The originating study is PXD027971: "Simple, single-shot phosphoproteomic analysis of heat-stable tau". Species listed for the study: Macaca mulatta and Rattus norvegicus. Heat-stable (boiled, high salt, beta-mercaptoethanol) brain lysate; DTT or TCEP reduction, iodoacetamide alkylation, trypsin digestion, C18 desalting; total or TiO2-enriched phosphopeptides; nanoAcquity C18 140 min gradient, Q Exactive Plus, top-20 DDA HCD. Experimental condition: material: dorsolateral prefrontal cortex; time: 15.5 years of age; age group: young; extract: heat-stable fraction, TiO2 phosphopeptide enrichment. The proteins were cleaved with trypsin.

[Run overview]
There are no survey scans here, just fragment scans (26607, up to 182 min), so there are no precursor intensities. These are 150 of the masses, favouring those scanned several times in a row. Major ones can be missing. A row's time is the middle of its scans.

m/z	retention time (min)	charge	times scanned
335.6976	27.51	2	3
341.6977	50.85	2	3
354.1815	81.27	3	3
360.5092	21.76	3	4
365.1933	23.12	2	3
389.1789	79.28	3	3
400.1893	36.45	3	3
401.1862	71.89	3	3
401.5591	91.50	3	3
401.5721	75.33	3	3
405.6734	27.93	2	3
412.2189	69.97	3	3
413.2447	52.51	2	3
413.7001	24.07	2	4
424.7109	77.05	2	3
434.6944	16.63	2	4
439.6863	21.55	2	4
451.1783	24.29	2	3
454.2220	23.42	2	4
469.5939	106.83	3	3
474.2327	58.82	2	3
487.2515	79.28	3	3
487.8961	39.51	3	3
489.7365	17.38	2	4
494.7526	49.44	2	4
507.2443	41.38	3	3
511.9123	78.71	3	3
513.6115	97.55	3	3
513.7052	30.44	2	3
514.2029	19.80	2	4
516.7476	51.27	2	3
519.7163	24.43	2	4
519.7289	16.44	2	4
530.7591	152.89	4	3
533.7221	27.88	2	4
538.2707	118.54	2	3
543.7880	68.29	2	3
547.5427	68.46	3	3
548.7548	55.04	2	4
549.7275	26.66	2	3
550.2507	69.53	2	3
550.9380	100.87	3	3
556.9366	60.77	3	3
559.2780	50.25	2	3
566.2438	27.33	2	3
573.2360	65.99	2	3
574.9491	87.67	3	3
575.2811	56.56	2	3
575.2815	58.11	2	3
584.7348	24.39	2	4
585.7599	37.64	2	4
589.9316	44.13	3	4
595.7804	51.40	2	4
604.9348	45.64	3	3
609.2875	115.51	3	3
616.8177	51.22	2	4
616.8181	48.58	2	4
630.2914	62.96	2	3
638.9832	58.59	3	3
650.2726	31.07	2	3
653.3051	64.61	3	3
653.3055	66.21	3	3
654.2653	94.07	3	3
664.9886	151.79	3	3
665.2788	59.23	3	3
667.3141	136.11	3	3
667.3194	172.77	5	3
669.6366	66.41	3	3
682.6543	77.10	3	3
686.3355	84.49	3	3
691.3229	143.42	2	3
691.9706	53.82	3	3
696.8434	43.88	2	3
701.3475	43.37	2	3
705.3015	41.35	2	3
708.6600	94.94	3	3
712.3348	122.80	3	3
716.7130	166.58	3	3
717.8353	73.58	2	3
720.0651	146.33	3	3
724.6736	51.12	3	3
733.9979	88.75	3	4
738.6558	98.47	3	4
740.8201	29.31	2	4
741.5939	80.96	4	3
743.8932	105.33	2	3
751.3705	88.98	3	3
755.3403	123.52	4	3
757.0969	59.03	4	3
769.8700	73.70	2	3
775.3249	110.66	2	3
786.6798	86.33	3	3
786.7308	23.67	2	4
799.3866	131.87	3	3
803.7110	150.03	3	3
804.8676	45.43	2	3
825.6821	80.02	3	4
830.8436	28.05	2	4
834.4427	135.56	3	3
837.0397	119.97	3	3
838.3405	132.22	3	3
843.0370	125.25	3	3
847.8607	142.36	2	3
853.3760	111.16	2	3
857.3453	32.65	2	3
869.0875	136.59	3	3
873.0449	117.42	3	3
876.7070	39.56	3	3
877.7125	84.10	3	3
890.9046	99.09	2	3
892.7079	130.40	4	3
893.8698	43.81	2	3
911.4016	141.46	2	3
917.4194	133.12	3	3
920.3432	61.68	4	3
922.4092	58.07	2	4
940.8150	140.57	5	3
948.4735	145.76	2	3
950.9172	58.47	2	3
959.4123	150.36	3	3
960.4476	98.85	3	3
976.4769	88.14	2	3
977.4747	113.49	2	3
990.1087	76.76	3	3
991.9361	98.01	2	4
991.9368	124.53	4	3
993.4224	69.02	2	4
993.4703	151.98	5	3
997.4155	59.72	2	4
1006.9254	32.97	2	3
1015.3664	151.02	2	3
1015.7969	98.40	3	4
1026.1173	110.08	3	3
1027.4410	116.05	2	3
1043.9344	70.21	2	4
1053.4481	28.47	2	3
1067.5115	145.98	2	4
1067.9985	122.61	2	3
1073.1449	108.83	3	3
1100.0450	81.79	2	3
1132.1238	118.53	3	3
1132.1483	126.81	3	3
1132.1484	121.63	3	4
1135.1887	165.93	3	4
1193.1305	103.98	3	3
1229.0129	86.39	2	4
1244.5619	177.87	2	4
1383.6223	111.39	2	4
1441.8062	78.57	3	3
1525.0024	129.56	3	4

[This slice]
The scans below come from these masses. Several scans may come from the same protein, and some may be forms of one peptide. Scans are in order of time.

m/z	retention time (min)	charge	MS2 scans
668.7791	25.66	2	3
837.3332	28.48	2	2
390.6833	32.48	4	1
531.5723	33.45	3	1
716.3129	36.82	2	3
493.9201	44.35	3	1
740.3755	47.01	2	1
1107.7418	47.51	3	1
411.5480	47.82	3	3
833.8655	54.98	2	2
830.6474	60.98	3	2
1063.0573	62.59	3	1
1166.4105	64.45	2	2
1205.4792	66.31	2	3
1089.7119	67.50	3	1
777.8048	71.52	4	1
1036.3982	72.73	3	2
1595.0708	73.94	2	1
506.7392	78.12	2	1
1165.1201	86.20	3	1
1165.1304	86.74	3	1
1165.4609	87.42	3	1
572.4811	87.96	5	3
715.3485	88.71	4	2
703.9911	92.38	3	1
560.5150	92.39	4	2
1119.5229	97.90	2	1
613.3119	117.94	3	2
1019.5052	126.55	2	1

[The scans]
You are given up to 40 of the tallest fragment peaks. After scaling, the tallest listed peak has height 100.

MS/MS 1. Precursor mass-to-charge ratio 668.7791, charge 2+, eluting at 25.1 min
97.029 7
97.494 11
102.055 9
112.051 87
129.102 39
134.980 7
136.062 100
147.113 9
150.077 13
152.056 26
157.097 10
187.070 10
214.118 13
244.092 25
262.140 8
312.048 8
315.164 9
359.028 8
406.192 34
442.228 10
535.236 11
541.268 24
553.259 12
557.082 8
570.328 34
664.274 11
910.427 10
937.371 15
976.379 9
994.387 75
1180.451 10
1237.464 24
Labelled peaks: 147.113 y1; 262.140 y2; 406.192 y4; 535.236 y5; 664.274 y6; 937.371 y9; 994.387 y10; 1180.451 y12; 1237.464 y13; 157.097 b2; 214.118 b3; 976.379 y10-H2O; 129.102 a2; 244.092 internal GGE; 102.055 Imm-E
Candidates: {"VGGEGGSEEEGSDK": "very strong, 99%"}
Source protein: Neurofilament medium polypeptide (NEFM, F6XT64)

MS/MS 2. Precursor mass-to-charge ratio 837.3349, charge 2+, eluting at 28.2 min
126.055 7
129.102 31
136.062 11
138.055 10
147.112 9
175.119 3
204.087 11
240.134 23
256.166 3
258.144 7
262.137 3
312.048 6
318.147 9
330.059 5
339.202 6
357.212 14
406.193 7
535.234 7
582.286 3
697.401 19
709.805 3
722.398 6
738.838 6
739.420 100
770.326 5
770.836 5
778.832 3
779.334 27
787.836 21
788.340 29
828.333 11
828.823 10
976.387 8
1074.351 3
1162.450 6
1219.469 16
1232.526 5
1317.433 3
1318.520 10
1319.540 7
Compared with scan 1, this peptide measures about 337.11 Da heavier. The peaks in common include that scan's y1, y2, y4 and y5.
Labelled peaks: 147.112 y1; 262.137 y2; 406.193 y4; 535.234 y5; 1074.351 y10; 1317.433 y13; 258.144 b2; 357.212 b3; 129.102 y1-H2O; 976.387 y10-H3PO4; 1162.450 y12-H3PO4; 1219.469 y13-H3PO4; 1318.520 y14-H3PO4; 240.134 b2-H2O; 339.202 b3-H2O; 582.286 b6-H2O; 788.340 precursor-H3PO4++; 828.333 precursor-H2O++; 828.823 precursor-NH3++
Candidates: {"EKVGGEGGS[Phospho]EEEGSDK": "very strong, 99%"}
Source protein: Neurofilament medium polypeptide (NEFM, F6XT64)

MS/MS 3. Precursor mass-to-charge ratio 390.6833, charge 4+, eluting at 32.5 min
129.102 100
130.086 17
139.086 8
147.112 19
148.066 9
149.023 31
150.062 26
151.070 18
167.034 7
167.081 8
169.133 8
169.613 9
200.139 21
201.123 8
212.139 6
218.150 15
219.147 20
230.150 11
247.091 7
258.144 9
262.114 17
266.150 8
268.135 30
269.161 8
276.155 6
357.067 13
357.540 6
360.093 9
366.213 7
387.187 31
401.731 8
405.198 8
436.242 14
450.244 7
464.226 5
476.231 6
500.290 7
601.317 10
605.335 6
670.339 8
Labelled peaks: 147.112 y1; 276.155 y2; 405.198 y3; 601.317 y5; 200.139 b2; 129.102 y1-H2O; 130.086 y1-NH3; 258.144 y2-H2O; 387.187 y3-H2O; 670.339 y6-H3PO4; 450.244 y8-H3PO4++; 269.161 b3-H3PO4; 366.213 b4-H3PO4
Candidates: {"AKS[Phospho]PVTKS[Phospho]PVEEK": "strong, 90%", "AKS[Phospho]PVT[Phospho]KSPVEEK": "very weak, 10%"}
Source protein: Neurofilament medium polypeptide (NEFM, F6XT64)

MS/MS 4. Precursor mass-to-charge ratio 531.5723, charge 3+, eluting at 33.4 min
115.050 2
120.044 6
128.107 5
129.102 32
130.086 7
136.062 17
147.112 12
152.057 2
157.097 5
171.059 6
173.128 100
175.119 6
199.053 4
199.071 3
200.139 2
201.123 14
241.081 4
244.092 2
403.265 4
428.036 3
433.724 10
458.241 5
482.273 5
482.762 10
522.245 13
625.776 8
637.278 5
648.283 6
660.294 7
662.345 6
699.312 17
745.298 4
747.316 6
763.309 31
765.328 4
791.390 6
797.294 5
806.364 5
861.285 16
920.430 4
Relative to scan 1, the neutral mass is about 256.15 Da heavier. Shared peaks include that scan's b2 and y1. Shifted by that mass: scan 1's y4 to 662.345 (y7 here), y5 to 791.390 (y8 here), y6 to 920.430 (y9 here).
Labelled peaks: 147.112 y1; 403.265 y4; 662.345 y7; 791.390 y8; 920.430 y9; 625.776 y13++; 747.316 y16++; 157.097 b2; 130.086 y1-NH3; 200.139 y2-H2O; 201.123 y2-NH3; 129.102 a2; 244.092 internal GGE
Candidates: {"VGGEGGSEEEGSDKGAK": "very strong, 99%"}
Source protein: Neurofilament medium polypeptide (NEFM, F6XT64)

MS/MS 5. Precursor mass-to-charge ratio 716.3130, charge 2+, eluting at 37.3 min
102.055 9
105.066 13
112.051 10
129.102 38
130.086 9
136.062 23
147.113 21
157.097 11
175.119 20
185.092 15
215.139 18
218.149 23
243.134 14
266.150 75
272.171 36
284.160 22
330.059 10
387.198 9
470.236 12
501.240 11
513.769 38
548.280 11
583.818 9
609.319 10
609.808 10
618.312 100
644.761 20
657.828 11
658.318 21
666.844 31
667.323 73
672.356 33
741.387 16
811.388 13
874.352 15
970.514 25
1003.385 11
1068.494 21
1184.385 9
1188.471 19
Labelled peaks: 147.113 y1; 218.149 y2; 672.356 y6; 1068.494 y9; 129.102 y1-H2O; 130.086 y1-NH3; 741.387 y7-H3PO4; 970.514 y9-H3PO4; 583.818 y11-H3PO4++; 266.150 b3-H3PO4; 667.323 precursor-H3PO4++; 102.055 Imm-E
Candidates: {"S[Phospho]PVTKS[Phospho]PVEEAK": "very strong, 98%"}
Source protein: Neurofilament medium polypeptide (NEFM, F6XT64)

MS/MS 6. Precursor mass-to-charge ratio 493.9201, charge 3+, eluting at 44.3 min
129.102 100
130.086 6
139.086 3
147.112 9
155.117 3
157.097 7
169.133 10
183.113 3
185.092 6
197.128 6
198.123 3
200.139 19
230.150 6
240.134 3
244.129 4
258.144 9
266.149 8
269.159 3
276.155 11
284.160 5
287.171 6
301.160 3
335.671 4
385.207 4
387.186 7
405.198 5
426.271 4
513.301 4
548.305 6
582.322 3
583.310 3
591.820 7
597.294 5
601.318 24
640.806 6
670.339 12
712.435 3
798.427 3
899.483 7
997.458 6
Against scan 3, this peptide measures about 79.97 Da lighter. Shared peaks include scan 3's b2, y1, y2, y3 and y5.
Labelled peaks: 147.112 y1; 276.155 y2; 405.198 y3; 601.318 y5; 301.160 y5++; 997.458 y8; 597.294 y10++; 640.806 y11++; 200.139 b2; 287.171 b3; 712.435 b7; 129.102 y1-H2O; 130.086 y1-NH3; 258.144 y2-H2O; 387.186 y3-H2O; 583.310 y5-H2O; 670.339 y6-H3PO4; 335.671 y6-H3PO4++; 798.427 y7-H3PO4; 899.483 y8-H3PO4; 548.305 y10-H3PO4++; 591.820 y11-H3PO4++; 183.113 b2-NH3; 269.159 b3-H2O; 284.160 b6-NH3++; 157.097 internal SP-CO; 169.133 internal PV-CO; 185.092 internal SP; 197.128 internal PV; 230.150 internal TK; 385.207 internal SPVT; 426.271 internal PVTK
Candidates: {"AKSPVTKS[Phospho]PVEEK": "very strong, 99%"}
Source protein: Neurofilament medium polypeptide (NEFM, F6XT64)

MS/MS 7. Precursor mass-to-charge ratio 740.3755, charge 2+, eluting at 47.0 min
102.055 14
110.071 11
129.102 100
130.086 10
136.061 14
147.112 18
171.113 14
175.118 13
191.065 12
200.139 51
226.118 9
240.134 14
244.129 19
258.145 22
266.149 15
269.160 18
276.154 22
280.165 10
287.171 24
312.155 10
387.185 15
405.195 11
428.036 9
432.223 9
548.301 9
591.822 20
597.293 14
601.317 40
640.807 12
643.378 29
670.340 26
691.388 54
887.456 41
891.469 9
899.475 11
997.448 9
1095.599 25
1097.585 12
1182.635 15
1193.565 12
The same neutral mass as scan 6, at another charge, but 3 min later. Shared peaks include scan 6's b3, y1, y2, y3, y5, y8, y10++ and y11++.
Labelled peaks: 147.112 y1; 276.154 y2; 405.195 y3; 601.317 y5; 997.448 y8; 1193.565 y10; 597.293 y10++; 640.807 y11++; 200.139 b2; 287.171 b3; 129.102 y1-H2O; 130.086 y1-NH3; 258.145 y2-H2O; 387.185 y3-H2O; 670.340 y6-H3PO4; 899.475 y8-H3PO4; 1095.599 y10-H3PO4; 548.301 y10-H3PO4++; 1182.635 y11-H3PO4; 591.822 y11-H3PO4++; 269.160 b3-H2O; 691.388 precursor-H3PO4++; 102.055 Imm-E
Candidates: {"AKSPVTKS[Phospho]PVEEK": "strong, 95%"}
Source protein: Neurofilament medium polypeptide (NEFM, F6XT64)

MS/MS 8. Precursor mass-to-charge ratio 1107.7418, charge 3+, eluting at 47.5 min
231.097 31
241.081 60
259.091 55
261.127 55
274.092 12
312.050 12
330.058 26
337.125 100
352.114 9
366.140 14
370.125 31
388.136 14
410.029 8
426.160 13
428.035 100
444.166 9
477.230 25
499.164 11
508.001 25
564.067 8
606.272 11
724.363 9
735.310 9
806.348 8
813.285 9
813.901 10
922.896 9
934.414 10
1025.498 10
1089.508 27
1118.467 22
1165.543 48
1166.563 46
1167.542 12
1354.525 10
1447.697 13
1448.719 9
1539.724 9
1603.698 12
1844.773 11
Labelled peaks: 477.230 y5; 606.272 y6; 735.310 y7; 806.348 y8; 934.414 y9; 259.091 b2; 388.136 b3; 1118.467 y11-H3PO4; 241.081 b2-H2O; 370.125 b3-H2O; 499.164 b4-H2O; 813.285 b7-H2O; 231.097 a2
Candidates: {"EEEEGQEEEEEEEDEGAKS[Phospho]DQAEEGGSEK": "strong, 90%"}
Source protein: Neurofilament medium polypeptide (NEFM, F6XT64)

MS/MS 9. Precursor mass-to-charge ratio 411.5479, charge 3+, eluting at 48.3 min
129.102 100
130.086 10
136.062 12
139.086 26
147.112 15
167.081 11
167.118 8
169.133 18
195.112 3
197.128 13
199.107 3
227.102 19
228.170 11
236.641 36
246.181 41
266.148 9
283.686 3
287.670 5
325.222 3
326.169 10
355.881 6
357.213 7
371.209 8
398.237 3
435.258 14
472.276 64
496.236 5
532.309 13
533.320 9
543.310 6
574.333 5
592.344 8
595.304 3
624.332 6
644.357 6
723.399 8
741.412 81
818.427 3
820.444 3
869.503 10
Labelled peaks: 147.112 y1; 246.181 y2; 472.276 y4; 236.641 y4++; 543.310 y5; 644.357 y6; 741.412 y7; 371.209 y7++; 869.503 y8; 435.258 y8++; 533.320 y10++; 355.881 y10+++; 129.102 y1-H2O; 130.086 y1-NH3; 228.170 y2-H2O; 357.213 y3-H2O; 723.399 y7-H2O; 167.081 b2-H3PO4; 266.148 b3-H3PO4; 592.344 b6-H3PO4; 169.133 internal PV-CO; 197.128 internal PV; 199.107 internal PT; 227.102 internal PE; 325.222 internal PVK; 326.169 internal PEV; 398.237 internal KPTA; 496.236 internal PTAPE; 595.304 internal PTAPEV
Candidates: {"S[Phospho]PVKPTAPEVK": "very strong, 99%"}
Source protein: Neurofilament medium polypeptide (NEFM, F6XT64)

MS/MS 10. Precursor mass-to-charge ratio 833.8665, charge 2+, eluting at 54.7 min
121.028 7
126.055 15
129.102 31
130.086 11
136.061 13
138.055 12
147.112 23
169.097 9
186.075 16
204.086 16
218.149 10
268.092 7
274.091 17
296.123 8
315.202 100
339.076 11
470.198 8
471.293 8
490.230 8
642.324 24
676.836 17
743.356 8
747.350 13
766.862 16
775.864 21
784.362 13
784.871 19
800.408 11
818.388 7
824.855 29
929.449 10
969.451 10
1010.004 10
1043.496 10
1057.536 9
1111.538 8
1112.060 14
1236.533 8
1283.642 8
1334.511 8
Labelled peaks: 147.112 y1; 218.149 y2; 315.202 y3; 471.293 y5; 800.408 y8; 929.449 y9; 1057.536 y10; 1283.642 y12; 642.324 y12++; 129.102 y1-H2O; 130.086 y1-NH3; 676.836 y13-H3PO4++; 1334.511 b12-H2O; 784.871 precursor-H3PO4++; 824.855 precursor-H2O++; 169.097 internal PA
Candidates: {"ESS[Phospho]PEKEAEEGVPAK": "strong, 95%"}
Source protein: 17S U2 SnRNP complex component HTATSF1 (EGK_20983, A0A8J8XPK0)

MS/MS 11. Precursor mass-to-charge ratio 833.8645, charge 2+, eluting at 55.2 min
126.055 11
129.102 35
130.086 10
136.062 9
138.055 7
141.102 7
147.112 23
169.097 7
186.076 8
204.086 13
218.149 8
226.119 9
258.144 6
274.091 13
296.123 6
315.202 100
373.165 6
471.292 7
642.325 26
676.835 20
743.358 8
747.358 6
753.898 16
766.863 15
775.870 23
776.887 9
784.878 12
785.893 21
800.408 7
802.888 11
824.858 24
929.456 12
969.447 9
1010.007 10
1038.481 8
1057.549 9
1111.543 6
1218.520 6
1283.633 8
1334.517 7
The same precursor as scan 10. The peaks in common include scan 10's y2, y3, y5, y8, y9, y10, y12 and y12++.
Labelled peaks: 147.112 y1; 218.149 y2; 315.202 y3; 471.292 y5; 800.408 y8; 929.456 y9; 1057.549 y10; 1283.633 y12; 642.325 y12++; 129.102 y1-H2O; 130.086 y1-NH3; 676.835 y13-H3PO4++; 1334.517 b12-H2O; 784.878 precursor-H3PO4++; 824.858 precursor-H2O++; 141.102 internal PA-CO; 169.097 internal PA; 258.144 internal EK
Candidates: {"ESS[Phospho]PEKEAEEGVPAK": "very strong, 98%"}
Source protein: 17S U2 SnRNP complex component HTATSF1 (EGK_20983, A0A8J8XPK0)

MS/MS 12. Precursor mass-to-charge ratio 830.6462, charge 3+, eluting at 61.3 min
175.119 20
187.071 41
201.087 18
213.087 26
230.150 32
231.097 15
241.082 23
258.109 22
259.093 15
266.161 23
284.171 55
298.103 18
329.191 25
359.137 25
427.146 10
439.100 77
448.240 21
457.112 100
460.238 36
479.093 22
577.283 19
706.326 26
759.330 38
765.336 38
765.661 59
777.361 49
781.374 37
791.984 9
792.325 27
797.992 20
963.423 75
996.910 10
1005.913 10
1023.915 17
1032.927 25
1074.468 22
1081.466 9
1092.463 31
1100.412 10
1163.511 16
Labelled peaks: 448.240 y4; 577.283 y5; 706.326 y6; 777.361 y7; 963.423 y9; 1092.463 y10; 1163.511 y11; 259.093 b2; 1074.468 y10-H2O; 241.082 b2-H2O; 298.103 b3-H2O; 427.146 b4-H2O; 231.097 a2; 797.992 precursor-H3PO4+++; 258.109 internal AEG
Candidates: {"EEGEQEEGET[Phospho]EAEGEAEETEAK": "strong, 90%"}
Source protein: Neurofilament medium polypeptide (NEFM, F6XT64)

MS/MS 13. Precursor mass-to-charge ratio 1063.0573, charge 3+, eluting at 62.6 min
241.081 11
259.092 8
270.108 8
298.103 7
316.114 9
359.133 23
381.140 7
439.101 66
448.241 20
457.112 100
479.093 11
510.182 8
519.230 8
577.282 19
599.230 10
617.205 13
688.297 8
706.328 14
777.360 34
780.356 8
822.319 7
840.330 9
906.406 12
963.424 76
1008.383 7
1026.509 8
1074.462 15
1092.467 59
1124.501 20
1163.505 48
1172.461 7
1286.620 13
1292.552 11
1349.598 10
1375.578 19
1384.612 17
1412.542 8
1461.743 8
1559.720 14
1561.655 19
Labelled peaks: 448.241 y4; 577.282 y5; 706.328 y6; 777.360 y7; 906.406 y8; 963.424 y9; 1092.467 y10; 1163.505 y11; 1292.552 y12; 1074.462 y10-H2O; 1375.578 y13-H3PO4; 688.297 y13-H3PO4++; 1561.655 y15-H3PO4; 1172.461 b11-H3PO4; 241.081 internal EE-H2O; 259.092 internal EE; 298.103 internal EEG-H2O; 316.114 internal EEG
Candidates: {"EGSS[Phospho]EKEEGEQEEGET[Phospho]EAEGEAEETEAK": "weak, 45%", "EGS[Phospho]SEKEEGEQEEGET[Phospho]EAEGEAEETEAK": "weak, 40%"}
Source protein: Neurofilament medium polypeptide (NEFM, F6XT64)

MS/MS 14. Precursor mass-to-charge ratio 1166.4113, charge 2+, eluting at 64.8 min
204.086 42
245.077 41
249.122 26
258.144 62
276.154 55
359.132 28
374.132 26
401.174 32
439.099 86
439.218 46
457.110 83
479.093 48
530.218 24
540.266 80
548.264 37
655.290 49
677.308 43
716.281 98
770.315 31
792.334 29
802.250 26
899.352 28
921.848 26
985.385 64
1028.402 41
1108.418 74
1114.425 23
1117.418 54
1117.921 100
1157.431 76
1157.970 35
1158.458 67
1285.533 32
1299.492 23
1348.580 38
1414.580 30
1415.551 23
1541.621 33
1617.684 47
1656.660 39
Labelled peaks: 276.154 y2; 439.218 y3; 540.266 y4; 655.290 y5; 770.315 y6; 899.352 y7; 1028.402 y8; 1157.431 y9; 1285.533 y10; 1414.580 y11; 258.144 y2-H2O; 921.848 y15-H3PO4++; 374.132 b3-H2O; 249.122 a2; 1117.418 precursor-H3PO4++; 1117.921 precursor-H3PO4++ 13C
Candidates: {"EFDEDS[Phospho]DEKEEEDDTYEK": "very strong, 99%"}
Source protein: 17S U2 SnRNP complex component HTATSF1 (EGK_20983, A0A8J8XPK0)
Looks chimeric with: REDEGEPGDEGQLEDEGSQEK [z=2] - 401.174 b3; 530.218 b4; 548.264 y5; 677.308 y6; 716.281 b6; 792.334 y7; 985.385 b9; 1114.425 b10; 1348.580 y12; 1541.621 b14; 1617.684 y15; 1656.660 b15

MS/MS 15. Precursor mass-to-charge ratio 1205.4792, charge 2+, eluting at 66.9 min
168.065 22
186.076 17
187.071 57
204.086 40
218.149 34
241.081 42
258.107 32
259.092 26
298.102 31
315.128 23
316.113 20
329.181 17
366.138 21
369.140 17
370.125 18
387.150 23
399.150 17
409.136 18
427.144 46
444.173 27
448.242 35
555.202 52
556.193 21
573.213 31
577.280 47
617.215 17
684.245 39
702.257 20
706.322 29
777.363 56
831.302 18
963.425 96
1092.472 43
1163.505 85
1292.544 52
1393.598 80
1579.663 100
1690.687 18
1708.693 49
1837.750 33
Compared with scan 12, this peptide measures about 79.97 Da lighter. Shared peaks include scan 12's b2, y4, y5, y6, y7, y9, y10 and y11.
Labelled peaks: 218.149 y2; 448.242 y4; 577.280 y5; 706.322 y6; 777.363 y7; 963.425 y9; 1092.472 y10; 1163.505 y11; 1292.544 y12; 1393.598 y13; 1579.663 y15; 1708.693 y16; 1837.750 y17; 259.092 b2; 316.113 b3; 573.213 b5; 702.257 b6; 831.302 b7; 329.181 y3-H2O; 1690.687 y16-H2O; 241.081 b2-H2O; 298.102 b3-H2O; 427.144 b4-H2O; 555.202 b5-H2O; 556.193 b5-NH3; 684.245 b6-H2O; 187.071 internal EG; 258.107 internal EQ; 315.128 internal GEQ; 369.140 internal EQE-H2O; 387.150 internal EQE; 444.173 internal EGEQ
Candidates: {"EEGEQEEGETEAEGEAEETEAK": "very strong, 99%"}
Source protein: Neurofilament medium polypeptide (NEFM, F6XT64)

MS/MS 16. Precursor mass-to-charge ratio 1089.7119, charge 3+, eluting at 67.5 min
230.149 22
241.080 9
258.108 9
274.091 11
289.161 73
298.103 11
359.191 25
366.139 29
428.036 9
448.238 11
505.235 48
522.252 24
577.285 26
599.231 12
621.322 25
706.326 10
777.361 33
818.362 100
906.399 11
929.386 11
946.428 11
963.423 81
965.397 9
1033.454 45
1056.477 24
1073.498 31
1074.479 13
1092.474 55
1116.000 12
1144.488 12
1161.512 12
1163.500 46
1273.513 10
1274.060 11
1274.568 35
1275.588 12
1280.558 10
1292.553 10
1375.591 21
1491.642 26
Against scan 12, this peptide measures about 777.20 Da heavier. The peaks in common include scan 12's y4, y5, y6, y7, y9, y10 and y11.
Labelled peaks: 448.238 y4; 577.285 y5; 706.326 y6; 777.361 y7; 906.399 y8; 963.423 y9; 1092.474 y10; 1163.500 y11; 1292.553 y12; 1074.479 y10-H2O; 1375.591 y13-H3PO4; 258.108 internal AEG
Candidates: {"EGS[Phospho]S[Phospho]EKEEGEQEEGET[Phospho]EAEGEAEETEAK": "moderate, 70%"}
Source protein: Neurofilament medium polypeptide (NEFM, F6XT64), if the peptide is right

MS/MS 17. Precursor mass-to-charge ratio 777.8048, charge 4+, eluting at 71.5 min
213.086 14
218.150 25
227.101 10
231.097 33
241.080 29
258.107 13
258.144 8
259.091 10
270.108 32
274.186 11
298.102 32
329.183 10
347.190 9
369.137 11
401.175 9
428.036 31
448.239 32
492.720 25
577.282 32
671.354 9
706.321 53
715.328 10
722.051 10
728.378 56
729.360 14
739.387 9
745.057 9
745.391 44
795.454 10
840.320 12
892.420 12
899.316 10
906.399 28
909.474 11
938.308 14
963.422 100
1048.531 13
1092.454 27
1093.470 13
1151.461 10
Labelled peaks: 218.150 y2; 347.190 y3; 448.239 y4; 577.282 y5; 706.321 y6; 906.399 y8; 963.422 y9; 1092.454 y10; 329.183 y3-H2O; 938.308 b8-H2O; 899.316 b16-H2O++; 258.107 internal AEG
Candidates: {"EGSS[Phospho]EKEEGEQEEGETEAEGEAEETEAK via the M+1 peak": "weak, 45%", "EGS[Phospho]SEKEEGEQEEGETEAEGEAEETEAK via the M+1 peak": "weak, 40%"}
Source protein: Neurofilament medium polypeptide (NEFM, F6XT64)

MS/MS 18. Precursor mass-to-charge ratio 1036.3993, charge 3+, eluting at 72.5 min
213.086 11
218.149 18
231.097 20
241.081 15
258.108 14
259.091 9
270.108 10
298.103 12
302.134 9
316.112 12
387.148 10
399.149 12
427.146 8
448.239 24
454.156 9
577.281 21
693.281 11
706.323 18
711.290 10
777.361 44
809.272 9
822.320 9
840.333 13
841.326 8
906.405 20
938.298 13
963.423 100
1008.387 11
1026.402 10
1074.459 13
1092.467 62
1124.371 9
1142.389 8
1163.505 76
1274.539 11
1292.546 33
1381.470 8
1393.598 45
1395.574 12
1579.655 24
Labelled peaks: 218.149 y2; 448.239 y4; 577.281 y5; 706.323 y6; 777.361 y7; 906.405 y8; 963.423 y9; 1092.467 y10; 1163.505 y11; 1292.546 y12; 1393.598 y13; 1579.655 y15; 1142.389 b10; 1074.459 y10-H2O; 1274.539 y12-H2O; 809.272 b7-H2O; 1124.371 b10-H2O; 1381.470 b12-H2O; 213.086 internal ET-H2O; 231.097 internal ET; 241.081 internal EE-H2O; 258.108 internal EQ; 259.091 internal EE; 298.103 internal EEG-H2O; 302.134 internal TEA; 316.112 internal EEG; 387.148 internal EQE
Candidates: {"EGSS[Phospho]EKEEGEQEEGETEAEGEAEETEAK": "weak, 45%", "EGS[Phospho]SEKEEGEQEEGETEAEGEAEETEAK": "weak, 40%"}
Source protein: Neurofilament medium polypeptide (NEFM, F6XT64)

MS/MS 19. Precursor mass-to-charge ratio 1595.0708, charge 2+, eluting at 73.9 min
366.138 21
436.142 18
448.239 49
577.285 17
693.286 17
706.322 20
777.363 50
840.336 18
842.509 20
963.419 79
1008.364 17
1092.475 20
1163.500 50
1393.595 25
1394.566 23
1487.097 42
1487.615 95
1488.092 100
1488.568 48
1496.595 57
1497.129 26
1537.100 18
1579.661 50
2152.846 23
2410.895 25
Labelled peaks: 448.239 y4; 577.285 y5; 706.322 y6; 777.363 y7; 963.419 y9; 1092.475 y10; 1163.500 y11; 1393.595 y13; 1579.661 y15; 2152.846 y20; 2410.895 y22
Candidates: {"EGS[Phospho]S[Phospho]EKEEGEQ[Deamidated]EEGETEAEGEAEETEAK via the M+1 peak": "weak, 50%", "EGS[Phospho]S[Phospho]EKEEGEQEEGETEAEGEAEETEAK via the M+2 peak": "very weak, 35%"}
Source protein: Neurofilament medium polypeptide (NEFM, F6XT64)

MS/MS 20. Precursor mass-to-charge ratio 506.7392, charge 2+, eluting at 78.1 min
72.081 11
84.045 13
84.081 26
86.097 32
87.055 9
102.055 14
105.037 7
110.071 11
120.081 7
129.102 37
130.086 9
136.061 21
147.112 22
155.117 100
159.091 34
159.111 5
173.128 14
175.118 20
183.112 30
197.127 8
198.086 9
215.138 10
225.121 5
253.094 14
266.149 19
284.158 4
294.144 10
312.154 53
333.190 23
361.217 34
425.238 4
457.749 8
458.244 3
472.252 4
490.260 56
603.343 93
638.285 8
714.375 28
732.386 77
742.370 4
Labelled peaks: 175.118 y1; 361.217 y3; 490.260 y4; 603.343 y5; 732.386 y6; 472.252 y4-H2O; 714.375 y6-H2O; 183.112 b2-H3PO4; 312.154 b3-H3PO4; 425.238 b4-H3PO4; 253.094 a2; 457.749 precursor-H3PO4++; 72.081 Imm-V; 84.045 Imm-E-H2O; 86.097 Imm-L/I; 102.055 Imm-E
Candidates: {"S[Phospho]IELESVR": "very strong, 99%"}
Source protein: Neurofilament medium polypeptide (NEFM, F6XT64)

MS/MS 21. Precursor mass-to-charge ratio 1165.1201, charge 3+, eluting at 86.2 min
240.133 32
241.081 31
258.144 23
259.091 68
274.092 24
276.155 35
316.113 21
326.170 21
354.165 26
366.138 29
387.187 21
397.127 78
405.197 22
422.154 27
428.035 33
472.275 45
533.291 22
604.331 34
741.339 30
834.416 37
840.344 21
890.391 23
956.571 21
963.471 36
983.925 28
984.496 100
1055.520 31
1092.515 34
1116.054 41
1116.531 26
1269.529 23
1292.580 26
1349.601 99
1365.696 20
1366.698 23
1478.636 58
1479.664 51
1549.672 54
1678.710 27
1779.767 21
Labelled peaks: 276.155 y2; 405.197 y3; 533.291 y4; 604.331 y5; 834.416 y7; 963.471 y8; 1092.515 y9; 1292.580 y11; 1349.601 y12; 1478.636 y13; 1549.672 y14; 1678.710 y15; 1779.767 y16; 890.391 y16++; 1269.529 y23++; 258.144 y2-H2O; 387.187 y3-H2O; 241.081 internal EE-H2O; 259.091 internal EE; 316.113 internal EEG
Candidates: {"EGSS[Phospho]EKEEGEQEEGETEAEGEAEETEAKEEK": "weak, 45%", "EGS[Phospho]SEKEEGEQEEGETEAEGEAEETEAKEEK": "weak, 45%"}
Source protein: Neurofilament medium polypeptide (NEFM, F6XT64)

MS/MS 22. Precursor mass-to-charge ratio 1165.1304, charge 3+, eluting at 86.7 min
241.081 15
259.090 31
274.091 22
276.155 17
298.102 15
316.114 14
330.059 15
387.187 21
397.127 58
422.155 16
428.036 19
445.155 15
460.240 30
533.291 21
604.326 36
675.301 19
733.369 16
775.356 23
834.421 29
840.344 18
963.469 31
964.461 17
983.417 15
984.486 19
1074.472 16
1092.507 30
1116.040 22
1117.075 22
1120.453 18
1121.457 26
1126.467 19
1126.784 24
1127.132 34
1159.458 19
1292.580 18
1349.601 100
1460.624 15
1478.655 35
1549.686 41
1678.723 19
Labelled peaks: 276.155 y2; 533.291 y4; 604.326 y5; 733.369 y6; 834.421 y7; 963.469 y8; 1092.507 y9; 1292.580 y11; 1349.601 y12; 675.301 y12++; 1478.655 y13; 1549.686 y14; 775.356 y14++; 1678.723 y15; 983.417 y18++; 387.187 y3-H2O; 1460.624 y13-H2O; 1159.458 precursor-NH3+++; 241.081 internal EE-H2O; 259.090 internal EE; 298.102 internal EEG-H2O; 316.114 internal EEG; 445.155 internal EEGE
Candidates: {"EGSS[Phospho]EKEEGEQEEGETEAEGEAEETEAKEEK": "weak, 45%", "EGS[Phospho]SEKEEGEQEEGETEAEGEAEETEAKEEK": "weak, 40%"}
Source protein: Neurofilament medium polypeptide (NEFM, F6XT64)

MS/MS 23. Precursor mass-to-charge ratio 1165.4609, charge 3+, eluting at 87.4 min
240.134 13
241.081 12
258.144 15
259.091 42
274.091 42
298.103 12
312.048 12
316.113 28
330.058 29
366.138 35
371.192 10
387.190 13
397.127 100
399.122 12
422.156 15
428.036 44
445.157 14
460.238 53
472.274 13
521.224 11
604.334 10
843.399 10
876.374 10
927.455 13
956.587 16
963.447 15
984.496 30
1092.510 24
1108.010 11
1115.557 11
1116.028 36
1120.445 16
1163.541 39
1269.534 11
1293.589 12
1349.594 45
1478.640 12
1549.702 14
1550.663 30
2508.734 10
Labelled peaks: 604.334 y5; 963.447 y8; 1092.510 y9; 1163.541 y10; 1349.594 y12; 1478.640 y13; 1549.702 y14; 1269.534 y23++; 258.144 y2-H2O; 387.190 y3-H2O; 298.103 internal EEG-H2O; 316.113 internal EEG; 445.157 internal EEGE
Candidates: {"EGSS[Phospho]EKEEGEQEEGETEAEGEAEETEAKEEK via the M+1 peak": "weak, 45%", "EGS[Phospho]SEKEEGEQEEGETEAEGEAEETEAKEEK via the M+1 peak": "weak, 40%"}
Source protein: Neurofilament medium polypeptide (NEFM, F6XT64)

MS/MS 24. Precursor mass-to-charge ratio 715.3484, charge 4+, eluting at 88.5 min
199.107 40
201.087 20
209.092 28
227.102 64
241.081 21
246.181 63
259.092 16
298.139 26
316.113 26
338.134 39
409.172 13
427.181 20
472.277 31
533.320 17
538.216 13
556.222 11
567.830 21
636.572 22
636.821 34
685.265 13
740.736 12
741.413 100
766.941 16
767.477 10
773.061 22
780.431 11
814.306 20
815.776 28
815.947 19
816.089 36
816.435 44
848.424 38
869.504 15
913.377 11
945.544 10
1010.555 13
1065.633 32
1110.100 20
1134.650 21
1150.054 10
Relative to scan 9, this peptide measures about 1625.74 Da heavier. Recurring here: scan 9's y2, y4, y7, y8 and y10++.
Labelled peaks: 246.181 y2; 472.277 y4; 741.413 y7; 869.504 y8; 1065.633 y10; 533.320 y10++; 780.431 y14++; 815.947 y15++; 773.061 y21+++; 848.424 y23+++; 636.572 y23++++; 316.113 b3; 1134.650 y11-H3PO4; 567.830 y11-H3PO4++; 945.544 y18-H3PO4++; 1110.100 y21-H3PO4++; 199.107 internal PT; 201.087 internal EA; 209.092 internal EP-H2O; 227.102 internal EP; 241.081 internal EE-H2O; 259.092 internal EE; 298.139 internal PEA; 427.181 internal EPEA; 556.222 internal PEAEE; 685.265 internal PEAEEE; 636.821 y23++++ 13C
Candidates: {"GEEPEAEEEEVAAKKS[Phospho]PVKPTAPEVK": "strong, 90%"}
Source protein: Neurofilament medium polypeptide (NEFM, F6XT64)

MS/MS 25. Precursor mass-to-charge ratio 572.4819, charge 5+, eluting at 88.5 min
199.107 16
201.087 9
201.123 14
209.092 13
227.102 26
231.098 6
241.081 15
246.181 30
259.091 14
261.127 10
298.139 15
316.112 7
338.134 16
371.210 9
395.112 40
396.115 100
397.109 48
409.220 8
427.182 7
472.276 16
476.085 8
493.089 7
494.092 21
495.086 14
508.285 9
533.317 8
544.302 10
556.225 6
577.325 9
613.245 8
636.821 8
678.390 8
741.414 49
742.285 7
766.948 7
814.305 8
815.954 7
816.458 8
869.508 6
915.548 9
Same neutral mass as scan 24, at another charge and at about the same time. The peaks in common include scan 24's b3, y2, y4, y7, y8, y10++ and y15++.
Labelled peaks: 246.181 y2; 472.276 y4; 741.414 y7; 371.210 y7++; 869.508 y8; 533.317 y10++; 815.954 y15++; 544.302 y15+++; 577.325 y16+++; 316.112 b3; 613.245 b6; 742.285 b7; 298.139 internal PEA; 427.182 internal EPEA; 556.225 internal PEAEE; 816.458 y15++ 13C
Candidates: {"GEEPEAEEEEVAAKKS[Phospho]PVKPTAPEVK": "strong, 90%"}
Source protein: Neurofilament medium polypeptide (NEFM, F6XT64)

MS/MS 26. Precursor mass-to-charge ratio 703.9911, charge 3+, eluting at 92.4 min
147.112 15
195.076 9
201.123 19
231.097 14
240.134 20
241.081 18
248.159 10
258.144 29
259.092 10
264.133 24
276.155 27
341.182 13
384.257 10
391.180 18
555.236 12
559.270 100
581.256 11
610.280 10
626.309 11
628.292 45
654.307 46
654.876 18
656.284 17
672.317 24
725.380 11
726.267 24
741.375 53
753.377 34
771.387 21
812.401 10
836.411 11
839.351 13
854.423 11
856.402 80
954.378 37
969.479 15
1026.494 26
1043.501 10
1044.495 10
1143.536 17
Labelled peaks: 147.112 y1; 276.155 y2; 391.180 y3; 559.270 y5; 726.267 y6; 839.351 y7; 954.378 y8; 259.092 b2; 672.317 b6; 771.387 b7; 1043.501 b10; 258.144 y2-H2O; 628.292 y6-H3PO4; 741.375 y7-H3PO4; 856.402 y8-H3PO4; 969.479 y9-H3PO4; 241.081 b2-H2O; 555.236 b5-H2O; 654.307 b6-H2O; 753.377 b7-H2O; 854.423 b8-H2O; 231.097 a2; 201.123 internal VT; 384.257 internal KGVV; 1044.495 b10 13C
Candidates: {"EEEKGVVTNGLDLS[Phospho]PADEK": "very strong, 99%"}
Source protein: Neurofilament medium polypeptide (NEFM, F6XT64)

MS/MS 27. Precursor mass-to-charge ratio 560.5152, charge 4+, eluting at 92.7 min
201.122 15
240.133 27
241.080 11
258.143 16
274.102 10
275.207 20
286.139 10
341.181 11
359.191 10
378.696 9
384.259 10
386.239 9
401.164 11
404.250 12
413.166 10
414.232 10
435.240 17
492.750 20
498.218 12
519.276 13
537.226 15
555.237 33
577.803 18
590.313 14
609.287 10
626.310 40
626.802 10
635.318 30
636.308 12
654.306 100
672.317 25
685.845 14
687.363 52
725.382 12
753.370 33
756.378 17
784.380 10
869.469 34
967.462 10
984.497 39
Labelled peaks: 275.207 y2; 404.250 y3; 519.276 y4; 590.313 y5; 687.363 y6; 967.462 y8; 626.802 y11++; 784.380 y14++; 672.317 b6; 386.239 y3-H2O; 756.378 y7-H3PO4; 378.696 y7-H3PO4++; 869.469 y8-H3PO4; 435.240 y8-H3PO4++; 984.497 y9-H3PO4; 492.750 y9-H3PO4++; 577.803 y11-H3PO4++; 635.318 y12-H3PO4++; 685.845 y13-H3PO4++; 241.080 b2-H2O; 498.218 b4-H2O; 555.237 b5-H2O; 654.306 b6-H2O; 753.370 b7-H2O; 201.122 internal VT; 240.133 internal EK-H2O; 258.143 internal EK; 274.102 internal TN[Deamidated]G; 286.139 internal N[Deamidated]GL; 384.259 internal KGVV; 401.164 internal N[Deamidated]GLD; 413.166 internal PADE; 414.232 internal EKGV
Candidates: {"EEEKGVVTN[Deamidated]GLDLS[Phospho]PADEKK": "strong, 90%"}
Source protein: Neurofilament medium polypeptide (NEFM, F6XT64)

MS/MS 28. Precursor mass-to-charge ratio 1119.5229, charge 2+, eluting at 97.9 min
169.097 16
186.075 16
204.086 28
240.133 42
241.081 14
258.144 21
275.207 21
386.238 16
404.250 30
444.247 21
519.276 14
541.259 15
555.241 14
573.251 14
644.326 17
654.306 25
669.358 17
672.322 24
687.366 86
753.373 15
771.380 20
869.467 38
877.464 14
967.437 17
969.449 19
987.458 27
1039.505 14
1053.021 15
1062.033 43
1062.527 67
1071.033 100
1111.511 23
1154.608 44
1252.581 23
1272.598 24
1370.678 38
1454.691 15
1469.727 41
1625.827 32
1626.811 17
Against scan 27, the neutral mass is about 1.00 Da lighter. Recurring here: scan 27's b6, y2, y3, y4 and y6.
Labelled peaks: 275.207 y2; 404.250 y3; 519.276 y4; 687.366 y6; 1252.581 y11; 573.251 b5; 672.322 b6; 771.380 b7; 386.238 y3-H2O; 669.358 y6-H2O; 869.467 y8-H3PO4; 1154.608 y11-H3PO4; 241.081 b2-H2O; 555.241 b5-H2O; 654.306 b6-H2O; 753.373 b7-H2O; 969.449 b9-NH3; 644.326 a6; 169.097 internal PA; 240.133 internal EK-H2O; 258.144 internal EK; 541.259 internal PADEK
Candidates: {"EEEKGVVTNGLDLS[Phospho]PADEKK": "strong, 90%"}
Source protein: Neurofilament medium polypeptide (NEFM, F6XT64)

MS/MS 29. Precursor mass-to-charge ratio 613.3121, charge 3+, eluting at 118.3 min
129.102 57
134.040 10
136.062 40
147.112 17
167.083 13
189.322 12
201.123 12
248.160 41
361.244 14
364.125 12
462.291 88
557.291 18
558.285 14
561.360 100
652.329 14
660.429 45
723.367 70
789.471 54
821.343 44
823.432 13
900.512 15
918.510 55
Labelled peaks: 147.112 y1; 248.160 y2; 361.244 y3; 462.291 y4; 561.360 y5; 660.429 y6; 789.471 y7; 918.510 y8; 364.125 b3; 821.343 b7; 129.102 y1-H2O; 167.083 b2-H3PO4; 652.329 b6-H3PO4; 723.367 b7-H3PO4; 201.123 internal VT
Candidates: {"S[Phospho]PVKEEAVEEVVTITK": "very strong, 99%"}
Source protein: Neurofilament medium polypeptide (NEFM, F6XT64)

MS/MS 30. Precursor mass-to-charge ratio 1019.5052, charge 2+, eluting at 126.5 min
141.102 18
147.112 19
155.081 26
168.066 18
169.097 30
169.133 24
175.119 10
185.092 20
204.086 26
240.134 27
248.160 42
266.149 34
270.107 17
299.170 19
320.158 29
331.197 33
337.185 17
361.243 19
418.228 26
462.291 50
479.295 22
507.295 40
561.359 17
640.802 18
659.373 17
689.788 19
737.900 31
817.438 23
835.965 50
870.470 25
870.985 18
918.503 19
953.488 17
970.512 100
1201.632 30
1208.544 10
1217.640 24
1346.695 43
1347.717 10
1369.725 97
Relative to scan 29, this peptide measures about 200.08 Da heavier. Shared peaks include scan 29's y1, y2, y3, y4, y5 and y8.
Labelled peaks: 147.112 y1; 248.160 y2; 361.243 y3; 462.291 y4; 561.359 y5; 918.503 y8; 1217.640 y11; 1346.695 y12; 737.900 y13++; 835.965 y15++; 689.788 b12++; 870.470 y16-H3PO4++; 270.107 b3-H3PO4; 640.802 b12-H3PO4++; 970.512 precursor-H3PO4++
Candidates: {"AES[Phospho]PVKEEAVEEVVTITK": "very strong, 99%"}
Source protein: Neurofilament medium polypeptide (NEFM, F6XT64)

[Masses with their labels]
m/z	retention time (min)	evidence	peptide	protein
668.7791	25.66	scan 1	VGGEGGSEEEGSDK	NEFM
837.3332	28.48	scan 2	EKVGGEGGS[Phospho]EEEGSDK	NEFM
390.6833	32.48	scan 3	AKS[Phospho]PVTKS[Phospho]PVEEK (site uncertain)	NEFM
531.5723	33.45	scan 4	VGGEGGSEEEGSDKGAK	NEFM
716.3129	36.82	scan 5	S[Phospho]PVTKS[Phospho]PVEEAK	NEFM
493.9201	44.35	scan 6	AKSPVTKS[Phospho]PVEEK	NEFM
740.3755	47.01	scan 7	AKSPVTKS[Phospho]PVEEK	NEFM
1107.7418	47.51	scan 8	EEEEGQEEEEEEEDEGAKS[Phospho]DQAEEGGSEK	NEFM
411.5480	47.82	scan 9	S[Phospho]PVKPTAPEVK	NEFM
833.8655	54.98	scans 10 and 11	ESS[Phospho]PEKEAEEGVPAK	17S U2 SnRNP complex component HTATSF1 (A0A8J8XPK0)
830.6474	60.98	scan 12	EEGEQEEGET[Phospho]EAEGEAEETEAK	NEFM
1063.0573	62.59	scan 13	EGSS[Phospho]EKEEGEQEEGET[Phospho]EAEGEAEETEAK (site uncertain)	NEFM
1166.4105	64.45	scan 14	EFDEDS[Phospho]DEKEEEDDTYEK	17S U2 SnRNP complex component HTATSF1 (A0A8J8XPK0)
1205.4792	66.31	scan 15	EEGEQEEGETEAEGEAEETEAK	NEFM
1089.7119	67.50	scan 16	EGS[Phospho]S[Phospho]EKEEGEQEEGET[Phospho]EAEGEAEETEAK (uncertain)	NEFM, if the peptide is right
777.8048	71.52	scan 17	EGSS[Phospho]EKEEGEQEEGETEAEGEAEETEAK via the M+1 peak (site uncertain)	NEFM
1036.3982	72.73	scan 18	EGSS[Phospho]EKEEGEQEEGETEAEGEAEETEAK (site uncertain)	NEFM
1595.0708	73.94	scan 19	EGS[Phospho]S[Phospho]EKEEGEQ[Deamidated]EEGETEAEGEAEETEAK via the M+1 peak (uncertain)	NEFM
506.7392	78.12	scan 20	S[Phospho]IELESVR	NEFM
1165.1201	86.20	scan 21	EGSS[Phospho]EKEEGEQEEGETEAEGEAEETEAKEEK (site uncertain)	NEFM
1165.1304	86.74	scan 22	EGSS[Phospho]EKEEGEQEEGETEAEGEAEETEAKEEK (site uncertain)	NEFM
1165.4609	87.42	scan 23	EGSS[Phospho]EKEEGEQEEGETEAEGEAEETEAKEEK via the M+1 peak (site uncertain)	NEFM
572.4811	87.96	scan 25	GEEPEAEEEEVAAKKS[Phospho]PVKPTAPEVK	NEFM
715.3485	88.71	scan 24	GEEPEAEEEEVAAKKS[Phospho]PVKPTAPEVK	NEFM
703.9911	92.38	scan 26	EEEKGVVTNGLDLS[Phospho]PADEK	NEFM
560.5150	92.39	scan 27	EEEKGVVTN[Deamidated]GLDLS[Phospho]PADEKK	NEFM
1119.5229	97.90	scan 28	EEEKGVVTNGLDLS[Phospho]PADEKK	NEFM
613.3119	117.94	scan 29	S[Phospho]PVKEEAVEEVVTITK	NEFM
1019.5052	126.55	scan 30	AES[Phospho]PVKEEAVEEVVTITK	NEFM

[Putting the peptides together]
- Scans 1, 2, 3, 4, 5, 6, 7, 8, 9, 12, 13, 15, 17, 18, 19, 20, 21, 22, 23, 24, 25, 26, 27, 28, 29 and 30: 16 peptides of Neurofilament medium polypeptide (NEFM, F6XT64). These scans cover residues 328-335, 497-522, 530-589, 629-641, 683-694, 737-754, 778-796 and 827-846 of its 919 residues. Scan 16 may belong here too.
- Scans 10, 11 and 14: 2 peptides of 17S U2 SnRNP complex component HTATSF1 (EGK_20983, A0A8J8XPK0). These scans cover residues 451-465 and 619-636 of its 754 residues.